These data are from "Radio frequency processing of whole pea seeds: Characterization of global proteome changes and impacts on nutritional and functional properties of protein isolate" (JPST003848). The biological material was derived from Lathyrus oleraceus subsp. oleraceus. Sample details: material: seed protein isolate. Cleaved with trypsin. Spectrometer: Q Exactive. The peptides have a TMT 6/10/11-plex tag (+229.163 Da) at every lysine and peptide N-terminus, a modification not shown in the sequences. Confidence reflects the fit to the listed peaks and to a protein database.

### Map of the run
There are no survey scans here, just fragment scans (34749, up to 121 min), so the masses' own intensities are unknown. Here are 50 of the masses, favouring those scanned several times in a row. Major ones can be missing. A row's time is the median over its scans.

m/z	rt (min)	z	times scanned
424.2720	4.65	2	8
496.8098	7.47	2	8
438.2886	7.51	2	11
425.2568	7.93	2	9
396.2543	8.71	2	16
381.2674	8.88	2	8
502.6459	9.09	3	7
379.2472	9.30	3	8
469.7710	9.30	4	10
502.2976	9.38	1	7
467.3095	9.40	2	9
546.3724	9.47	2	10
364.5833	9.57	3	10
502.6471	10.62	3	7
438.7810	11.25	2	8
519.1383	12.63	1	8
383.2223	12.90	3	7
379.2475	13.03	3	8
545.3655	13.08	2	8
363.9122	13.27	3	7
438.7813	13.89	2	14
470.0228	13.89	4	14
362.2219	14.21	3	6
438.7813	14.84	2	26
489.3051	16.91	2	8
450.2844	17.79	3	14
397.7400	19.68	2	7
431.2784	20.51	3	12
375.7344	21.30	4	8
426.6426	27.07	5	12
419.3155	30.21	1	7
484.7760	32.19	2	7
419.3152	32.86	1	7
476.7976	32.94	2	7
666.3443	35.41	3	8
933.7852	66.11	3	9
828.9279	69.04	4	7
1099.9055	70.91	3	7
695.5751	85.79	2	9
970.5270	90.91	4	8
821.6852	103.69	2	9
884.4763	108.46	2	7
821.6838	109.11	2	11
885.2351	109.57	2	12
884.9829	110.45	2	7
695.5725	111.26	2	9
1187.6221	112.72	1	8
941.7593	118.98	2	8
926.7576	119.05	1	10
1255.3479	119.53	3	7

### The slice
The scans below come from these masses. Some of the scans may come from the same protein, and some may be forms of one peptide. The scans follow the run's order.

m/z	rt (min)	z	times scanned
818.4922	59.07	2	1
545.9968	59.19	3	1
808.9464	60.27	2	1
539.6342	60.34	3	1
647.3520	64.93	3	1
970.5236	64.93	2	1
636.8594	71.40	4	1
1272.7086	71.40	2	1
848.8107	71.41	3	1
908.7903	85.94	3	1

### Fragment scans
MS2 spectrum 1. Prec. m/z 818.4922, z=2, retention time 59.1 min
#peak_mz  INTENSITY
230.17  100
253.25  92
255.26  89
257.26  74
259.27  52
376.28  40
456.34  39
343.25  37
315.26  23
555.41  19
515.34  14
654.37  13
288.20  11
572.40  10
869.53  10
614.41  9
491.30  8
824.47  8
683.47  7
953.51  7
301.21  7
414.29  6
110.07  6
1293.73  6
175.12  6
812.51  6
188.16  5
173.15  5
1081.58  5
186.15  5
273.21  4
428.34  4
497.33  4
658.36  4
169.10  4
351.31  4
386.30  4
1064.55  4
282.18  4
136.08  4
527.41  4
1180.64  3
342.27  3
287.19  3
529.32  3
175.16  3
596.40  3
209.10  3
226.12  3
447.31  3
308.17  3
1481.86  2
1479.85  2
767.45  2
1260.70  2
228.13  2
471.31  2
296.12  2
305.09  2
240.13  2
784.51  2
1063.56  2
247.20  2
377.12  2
Possible peptides:
1) ILVQEGIYDK, near certain
Protein: Succinate-semialdehyde dehydrogenase (KIW84_010327, A0A9D4YJN2)
Fragment assignments:
136.08 → imm Y
230.17 → whole tag
315.26 → a1
343.25 → b1
376.28 → y1
428.34 → a2
456.34 → b2
491.30 → y2
527.41 → a3
555.41 → b3
654.37 → y3
683.47 → b4
767.45 → y4
784.51 → a5
812.51 → b5
824.47 → y5
869.53 → b6
953.51 → y6
1063.56 → y7-H2O
1064.55 → y7-NH3
1081.58 → y7
1180.64 → y8
1260.70 → b9
1293.73 → y9

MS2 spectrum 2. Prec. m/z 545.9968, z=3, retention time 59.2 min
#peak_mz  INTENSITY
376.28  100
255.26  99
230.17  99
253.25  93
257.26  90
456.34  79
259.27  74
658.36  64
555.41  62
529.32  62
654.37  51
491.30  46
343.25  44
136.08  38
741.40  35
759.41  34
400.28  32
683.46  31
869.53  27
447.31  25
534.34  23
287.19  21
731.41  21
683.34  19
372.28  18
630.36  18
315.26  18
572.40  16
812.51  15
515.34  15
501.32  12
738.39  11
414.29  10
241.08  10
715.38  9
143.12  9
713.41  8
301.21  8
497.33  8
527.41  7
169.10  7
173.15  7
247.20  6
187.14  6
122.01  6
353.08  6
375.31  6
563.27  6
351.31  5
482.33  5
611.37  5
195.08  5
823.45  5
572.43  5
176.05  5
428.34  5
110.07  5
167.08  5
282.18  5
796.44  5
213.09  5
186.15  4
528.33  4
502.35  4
The same neutral mass as scan 1, at another charge and at about the same time. The peaks in common include scan 1's b2, b3, b4, b5, b6, y1, y2 and y3.
Possible peptides:
1) ILVQEGIYDK, near certain
Protein: Succinate-semialdehyde dehydrogenase (KIW84_010327, A0A9D4YJN2)
Fragment assignments:
136.08 → imm Y
230.17 → whole tag
315.26 → a1
343.25 → b1
376.28 → y1
428.34 → a2
456.34 → b2
491.30 → y2
527.41 → a3
555.41 → b3
654.37 → y3
683.46 → b4
812.51 → b5
869.53 → b6

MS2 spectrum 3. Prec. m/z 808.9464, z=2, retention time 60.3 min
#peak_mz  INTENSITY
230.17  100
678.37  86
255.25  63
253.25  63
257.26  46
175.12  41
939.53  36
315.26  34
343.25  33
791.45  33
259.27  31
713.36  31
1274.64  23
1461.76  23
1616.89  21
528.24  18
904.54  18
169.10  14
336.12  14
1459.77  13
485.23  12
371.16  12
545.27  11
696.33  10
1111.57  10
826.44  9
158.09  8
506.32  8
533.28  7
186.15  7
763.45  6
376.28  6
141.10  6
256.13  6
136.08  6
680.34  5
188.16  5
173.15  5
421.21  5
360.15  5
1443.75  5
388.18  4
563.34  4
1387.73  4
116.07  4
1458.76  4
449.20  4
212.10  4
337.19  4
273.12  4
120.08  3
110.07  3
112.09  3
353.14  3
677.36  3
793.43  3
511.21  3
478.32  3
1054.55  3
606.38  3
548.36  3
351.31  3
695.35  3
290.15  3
Possible peptides:
1) IYGDIIPAPASDR, near certain
Protein: Succinate-semialdehyde dehydrogenase (KIW84_010327, A0A9D4YJN2)
Fragment assignments:
112.09 → imm R-NH3
136.08 → imm Y
141.10 → int. PA-CO
158.09 → y1-NH3
169.10 → int. PA
175.12 → y1
230.17 → whole tag
256.13 → int. PAS
273.12 → y2-NH3
290.15 → y2
315.26 → a1
336.12 → int. YGD
337.19 → int. PAPA
343.25 → b1
360.15 → y3-NH3
371.16 → int. PASD
449.20 → int. YGDI
478.32 → a2
506.32 → b2
528.24 → y5-NH3
545.27 → y5
563.34 → b3
678.37 → b4
695.35 → y7-H2O
696.33 → y7-NH3
713.36 → y7
763.45 → a5
791.45 → b5
826.44 → y8
904.54 → b6
939.53 → y9
1054.55 → y10
1111.57 → y11
1274.64 → y12
1616.89 → prec

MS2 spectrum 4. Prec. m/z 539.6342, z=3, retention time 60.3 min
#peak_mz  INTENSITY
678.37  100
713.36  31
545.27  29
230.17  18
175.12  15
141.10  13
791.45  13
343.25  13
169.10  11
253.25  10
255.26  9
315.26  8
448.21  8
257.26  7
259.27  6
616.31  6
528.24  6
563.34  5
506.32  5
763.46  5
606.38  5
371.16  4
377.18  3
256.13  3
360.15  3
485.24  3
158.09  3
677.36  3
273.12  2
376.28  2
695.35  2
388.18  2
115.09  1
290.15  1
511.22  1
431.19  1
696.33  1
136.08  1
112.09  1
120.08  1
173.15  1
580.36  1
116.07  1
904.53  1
The same neutral mass as scan 3, at another charge and at about the same time. The peaks in common include scan 3's b3, b4, b5, b6, y1, y2, y5 and y7.
Possible peptides:
1) IYGDIIPAPASDR, near certain
Protein: Succinate-semialdehyde dehydrogenase (KIW84_010327, A0A9D4YJN2)
Fragment assignments:
112.09 → imm R-NH3
136.08 → imm Y
141.10 → int. PA-CO
158.09 → y1-NH3
169.10 → int. PA
175.12 → y1
230.17 → whole tag
256.13 → int. PAS
273.12 → y2-NH3
290.15 → y2
315.26 → a1
343.25 → b1
360.15 → y3-NH3
371.16 → int. PASD
377.18 → y3
431.19 → y4-NH3
448.21 → y4
506.32 → b2
528.24 → y5-NH3
545.27 → y5
563.34 → b3
616.31 → y6
678.37 → b4
695.35 → y7-H2O
696.33 → y7-NH3
713.36 → y7
763.46 → a5
791.45 → b5
904.53 → b6

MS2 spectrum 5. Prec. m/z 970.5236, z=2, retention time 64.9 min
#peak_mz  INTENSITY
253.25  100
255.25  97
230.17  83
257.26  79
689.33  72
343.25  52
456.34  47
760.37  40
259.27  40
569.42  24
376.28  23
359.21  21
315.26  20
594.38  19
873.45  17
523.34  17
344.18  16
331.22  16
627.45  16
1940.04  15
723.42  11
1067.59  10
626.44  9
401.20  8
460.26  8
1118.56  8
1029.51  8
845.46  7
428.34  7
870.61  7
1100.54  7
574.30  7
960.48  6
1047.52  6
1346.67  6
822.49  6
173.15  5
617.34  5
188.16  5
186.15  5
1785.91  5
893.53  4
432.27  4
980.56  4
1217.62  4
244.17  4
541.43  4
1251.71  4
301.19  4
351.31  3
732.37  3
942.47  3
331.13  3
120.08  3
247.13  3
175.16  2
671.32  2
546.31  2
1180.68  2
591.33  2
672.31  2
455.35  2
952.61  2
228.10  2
Possible peptides:
1) ETNDAISSAVEAFK, near certain
Protein: Succinate-semialdehyde dehydrogenase (KIW84_010327, A0A9D4YJN2)
Fragment assignments:
120.08 → imm F
230.17 → whole tag
331.13 → int. TND
331.22 → a1
359.21 → b1
376.28 → y1
432.27 → a2
460.26 → b2
523.34 → y2
546.31 → a3
574.30 → b3
594.38 → y3
671.32 → b4-H2O
672.31 → b4-NH3
689.33 → b4
723.42 → y4
732.37 → a5
760.37 → b5
822.49 → y5
845.46 → a6
873.45 → b6
893.53 → y6
942.47 → b7-H2O
960.48 → b7
980.56 → y7
1029.51 → b8-H2O
1047.52 → b8
1067.59 → y8
1100.54 → b9-H2O
1118.56 → b9
1180.68 → y9
1217.62 → b10
1251.71 → y10
1346.67 → b11
1940.04 → prec

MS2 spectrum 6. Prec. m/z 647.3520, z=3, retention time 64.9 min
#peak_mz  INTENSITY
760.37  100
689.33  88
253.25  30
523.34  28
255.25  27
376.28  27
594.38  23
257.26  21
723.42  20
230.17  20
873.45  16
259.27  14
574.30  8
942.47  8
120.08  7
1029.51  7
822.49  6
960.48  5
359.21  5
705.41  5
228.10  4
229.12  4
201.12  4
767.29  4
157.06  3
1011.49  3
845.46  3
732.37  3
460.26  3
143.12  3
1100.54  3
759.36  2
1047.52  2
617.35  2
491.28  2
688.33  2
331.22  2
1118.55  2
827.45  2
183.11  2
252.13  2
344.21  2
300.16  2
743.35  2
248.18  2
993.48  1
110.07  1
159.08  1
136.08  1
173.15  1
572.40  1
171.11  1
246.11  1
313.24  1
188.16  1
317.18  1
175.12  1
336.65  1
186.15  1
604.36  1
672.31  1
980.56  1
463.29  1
The same neutral mass as scan 5, at another charge and at about the same time. Shared peaks include scan 5's b8, b9, y1, y2, y3, y4, y5 and y7.
Possible peptides:
1) ETNDAISSAVEAFK, near certain
Protein: Succinate-semialdehyde dehydrogenase (KIW84_010327, A0A9D4YJN2)
Fragment assignments:
120.08 → imm F
143.12 → int. AV-CO
159.08 → int. SA
171.11 → int. AV
183.11 → int. IS-H2O
201.12 → int. IS
228.10 → int. SSA-H2O
229.12 → int. VE
230.17 → whole tag
246.11 → int. SSA
300.16 → int. DAI
331.22 → a1
359.21 → b1
376.28 → y1
460.26 → b2
523.34 → y2
574.30 → b3
594.38 → y3
672.31 → b4-NH3
689.33 → b4
705.41 → y4-H2O
723.42 → y4
732.37 → a5
743.35 → b5-NH3
760.37 → b5
822.49 → y5
845.46 → a6
873.45 → b6
942.47 → b7-H2O
960.48 → b7
980.56 → y7
1029.51 → b8-H2O
1047.52 → b8
1100.54 → b9-H2O
1118.55 → b9

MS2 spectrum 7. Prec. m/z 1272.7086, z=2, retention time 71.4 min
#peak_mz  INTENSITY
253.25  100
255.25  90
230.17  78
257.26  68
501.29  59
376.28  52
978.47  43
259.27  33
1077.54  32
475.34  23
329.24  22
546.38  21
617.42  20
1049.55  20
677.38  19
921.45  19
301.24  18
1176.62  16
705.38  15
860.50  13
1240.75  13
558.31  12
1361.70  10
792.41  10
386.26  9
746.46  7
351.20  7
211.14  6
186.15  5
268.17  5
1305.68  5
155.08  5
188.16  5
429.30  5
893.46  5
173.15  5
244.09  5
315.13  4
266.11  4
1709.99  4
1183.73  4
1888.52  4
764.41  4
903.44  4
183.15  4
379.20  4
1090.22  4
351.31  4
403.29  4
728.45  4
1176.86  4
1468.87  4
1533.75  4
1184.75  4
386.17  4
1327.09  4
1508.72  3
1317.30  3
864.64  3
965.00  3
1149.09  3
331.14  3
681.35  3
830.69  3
Possible peptides:
1) VGDGFSEGVVQGPLINEAAVK, near certain
Protein: Succinate-semialdehyde dehydrogenase (KIW84_010327, A0A9D4YJN2)
Fragment assignments:
155.08 → int. GP
183.15 → int. PL-CO
211.14 → int. PL
230.17 → whole tag
244.09 → int. NE
268.17 → int. GPL
301.24 → a1
315.13 → int. NEA
329.24 → b1
376.28 → y1
386.17 → int. NEAA
386.26 → b2
475.34 → y2
501.29 → b3
546.38 → y3
558.31 → b4
617.42 → y4
677.38 → a5
705.38 → b5
728.45 → y5-H2O
746.46 → y5
764.41 → a6
792.41 → b6
860.50 → y6
893.46 → a7
903.44 → b7-H2O
921.45 → b7
978.47 → b8
1049.55 → a9
1077.54 → b9
1176.62 → b10
1183.73 → y9
1240.75 → y10
1361.70 → b12

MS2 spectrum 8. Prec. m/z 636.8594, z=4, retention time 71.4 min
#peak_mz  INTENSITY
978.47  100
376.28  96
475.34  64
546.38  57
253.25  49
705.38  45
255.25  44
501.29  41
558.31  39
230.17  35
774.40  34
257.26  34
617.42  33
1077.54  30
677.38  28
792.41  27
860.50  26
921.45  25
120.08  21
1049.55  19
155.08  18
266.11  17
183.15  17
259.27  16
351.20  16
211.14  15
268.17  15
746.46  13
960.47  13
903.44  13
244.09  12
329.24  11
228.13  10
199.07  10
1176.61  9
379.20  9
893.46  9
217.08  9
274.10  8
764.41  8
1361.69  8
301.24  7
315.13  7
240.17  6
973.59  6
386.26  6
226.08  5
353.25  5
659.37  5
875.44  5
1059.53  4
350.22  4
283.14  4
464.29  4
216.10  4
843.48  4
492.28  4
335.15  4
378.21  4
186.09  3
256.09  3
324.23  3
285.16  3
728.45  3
Same neutral mass as scan 7, in a different charge state and at about the same time. Shared peaks include that scan's b10, b12, y1, y2, y3, y4, y5 and y6.
Possible peptides:
1) VGDGFSEGVVQGPLINEAAVK, near certain
Protein: Succinate-semialdehyde dehydrogenase (KIW84_010327, A0A9D4YJN2)
Fragment assignments:
120.08 → imm F
155.08 → int. GP
183.15 → int. PL-CO
186.09 → int. QG
199.07 → int. SE-H2O
211.14 → int. PL
216.10 → int. NE-CO
217.08 → int. SE
226.08 → int. NE-H2O
228.13 → int. VQ
230.17 → whole tag
244.09 → int. NE
256.09 → int. SEG-H2O
268.17 → int. GPL
274.10 → int. SEG
283.14 → int. QGP
285.16 → int. VQG
301.24 → a1
315.13 → int. NEA
324.23 → int. PLI
329.24 → b1
376.28 → y1
386.26 → b2
475.34 → y2
501.29 → b3
546.38 → y3
558.31 → b4
617.42 → y4
677.38 → a5
705.38 → b5
728.45 → y5-H2O
746.46 → y5
764.41 → a6
774.40 → b6-H2O
792.41 → b6
843.48 → y6-NH3
860.50 → y6
893.46 → a7
903.44 → b7-H2O
921.45 → b7
960.47 → b8-H2O
973.59 → y7
978.47 → b8
1049.55 → a9
1059.53 → b9-H2O
1077.54 → b9
1176.61 → b10
1361.69 → b12

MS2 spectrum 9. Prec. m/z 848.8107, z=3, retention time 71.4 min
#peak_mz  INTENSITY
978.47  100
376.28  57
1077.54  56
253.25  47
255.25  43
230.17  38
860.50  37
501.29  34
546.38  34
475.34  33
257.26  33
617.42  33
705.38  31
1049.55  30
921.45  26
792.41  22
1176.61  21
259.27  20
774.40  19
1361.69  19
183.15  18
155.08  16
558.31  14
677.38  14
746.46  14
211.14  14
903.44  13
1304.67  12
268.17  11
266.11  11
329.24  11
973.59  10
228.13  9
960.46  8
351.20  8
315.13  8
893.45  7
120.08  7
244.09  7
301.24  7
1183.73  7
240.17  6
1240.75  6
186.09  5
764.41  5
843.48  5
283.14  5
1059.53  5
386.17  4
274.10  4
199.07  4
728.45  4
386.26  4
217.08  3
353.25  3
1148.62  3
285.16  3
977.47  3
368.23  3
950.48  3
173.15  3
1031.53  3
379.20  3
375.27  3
The same neutral mass as scan 8, at another charge and at about the same time. The peaks in common include scan 8's b12, y1, y2, y3, y4, y5, y6 and y7.
Possible peptides:
1) VGDGFSEGVVQGPLINEAAVK, near certain
Protein: Succinate-semialdehyde dehydrogenase (KIW84_010327, A0A9D4YJN2)
Fragment assignments:
120.08 → imm F
155.08 → int. GP
183.15 → int. PL-CO
186.09 → int. QG
199.07 → int. SE-H2O
211.14 → int. PL
217.08 → int. SE
228.13 → int. VQ
230.17 → whole tag
244.09 → int. NE
268.17 → int. GPL
274.10 → int. SEG
283.14 → int. QGP
285.16 → int. VQG
301.24 → a1
315.13 → int. NEA
329.24 → b1
376.28 → y1
386.17 → int. NEAA
386.26 → b2
475.34 → y2
501.29 → b3
546.38 → y3
558.31 → b4
617.42 → y4
677.38 → a5
705.38 → b5
728.45 → y5-H2O
746.46 → y5
764.41 → a6
774.40 → b6-H2O
792.41 → b6
843.48 → y6-NH3
860.50 → y6
893.45 → a7
903.44 → b7-H2O
921.45 → b7
950.48 → a8
960.46 → b8-H2O
973.59 → y7
978.47 → b8
1049.55 → a9
1059.53 → b9-H2O
1077.54 → b9
1148.62 → a10
1176.61 → b10
1183.73 → y9
1240.75 → y10
1304.67 → b11
1361.69 → b12

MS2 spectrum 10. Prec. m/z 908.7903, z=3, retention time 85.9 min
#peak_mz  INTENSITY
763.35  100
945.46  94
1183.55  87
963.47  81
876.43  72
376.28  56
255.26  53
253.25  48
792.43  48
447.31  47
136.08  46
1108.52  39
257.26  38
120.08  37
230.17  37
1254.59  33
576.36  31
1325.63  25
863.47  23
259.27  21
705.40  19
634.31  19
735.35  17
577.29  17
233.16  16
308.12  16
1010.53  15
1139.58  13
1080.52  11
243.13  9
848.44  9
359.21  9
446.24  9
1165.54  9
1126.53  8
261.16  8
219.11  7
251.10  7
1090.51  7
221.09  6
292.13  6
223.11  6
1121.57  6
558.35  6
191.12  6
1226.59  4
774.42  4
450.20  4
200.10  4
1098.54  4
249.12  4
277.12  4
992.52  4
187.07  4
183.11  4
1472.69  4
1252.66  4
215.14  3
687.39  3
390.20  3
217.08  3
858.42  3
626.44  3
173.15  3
Possible peptides:
1) ESMGEISYGAAFIEFASEEAK, near certain
Protein: Succinate-semialdehyde dehydrogenase (KIW84_010327, A0A9D4YJN2)
Fragment assignments:
120.08 → imm F
136.08 → imm Y
187.07 → int. GE
191.12 → int. AF-CO
200.10 → int. GAA
215.14 → int. EI-CO
217.08 → int. SE
219.11 → int. AF
221.09 → int. YG
223.11 → int. SY-CO
230.17 → whole tag
233.16 → int. FI-CO
243.13 → int. EI
249.12 → int. EF-CO
251.10 → int. SY
261.16 → int. FI
277.12 → int. EF
292.13 → int. YGA
308.12 → int. SYG
359.21 → b1
376.28 → y1
390.20 → int. FIE
446.24 → b2
447.31 → y2
558.35 → y3-H2O
576.36 → y3
577.29 → b3
634.31 → b4
687.39 → y4-H2O
705.40 → y4
735.35 → a5
763.35 → b5
774.42 → y5-H2O
792.43 → y5
848.44 → a6
858.42 → b6-H2O
863.47 → y6
876.43 → b6
945.46 → b7-H2O
963.47 → b7
992.52 → y7-H2O
1010.53 → y7
1098.54 → a8
1108.52 → b8-H2O
1121.57 → y8-H2O
1126.53 → b8
1139.58 → y8
1165.54 → b9-H2O
1183.55 → b9
1226.59 → a10
1252.66 → y9
1254.59 → b10
1325.63 → b11
1472.69 → b12

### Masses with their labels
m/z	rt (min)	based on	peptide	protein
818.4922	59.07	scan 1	ILVQEGIYDK	Succinate-semialdehyde dehydrogenase (A0A9D4YJN2)
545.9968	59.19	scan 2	ILVQEGIYDK	Succinate-semialdehyde dehydrogenase (A0A9D4YJN2)
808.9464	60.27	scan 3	IYGDIIPAPASDR	Succinate-semialdehyde dehydrogenase (A0A9D4YJN2)
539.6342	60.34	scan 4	IYGDIIPAPASDR	Succinate-semialdehyde dehydrogenase (A0A9D4YJN2)
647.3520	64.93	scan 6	ETNDAISSAVEAFK	Succinate-semialdehyde dehydrogenase (A0A9D4YJN2)
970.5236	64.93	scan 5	ETNDAISSAVEAFK	Succinate-semialdehyde dehydrogenase (A0A9D4YJN2)
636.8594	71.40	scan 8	VGDGFSEGVVQGPLINEAAVK	Succinate-semialdehyde dehydrogenase (A0A9D4YJN2)
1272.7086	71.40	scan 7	VGDGFSEGVVQGPLINEAAVK	Succinate-semialdehyde dehydrogenase (A0A9D4YJN2)
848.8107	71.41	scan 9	VGDGFSEGVVQGPLINEAAVK	Succinate-semialdehyde dehydrogenase (A0A9D4YJN2)
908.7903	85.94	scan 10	ESMGEISYGAAFIEFASEEAK	Succinate-semialdehyde dehydrogenase (A0A9D4YJN2)

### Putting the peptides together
- Scans 1, 2, 3, 4, 5, 6, 7, 8, 9 and 10: 5 peptides of Succinate-semialdehyde dehydrogenase (KIW84_010327, A0A9D4YJN2). These scans cover residues 138-151, 193-213, 215-227, 384-393 and 407-427 of its 575 residues.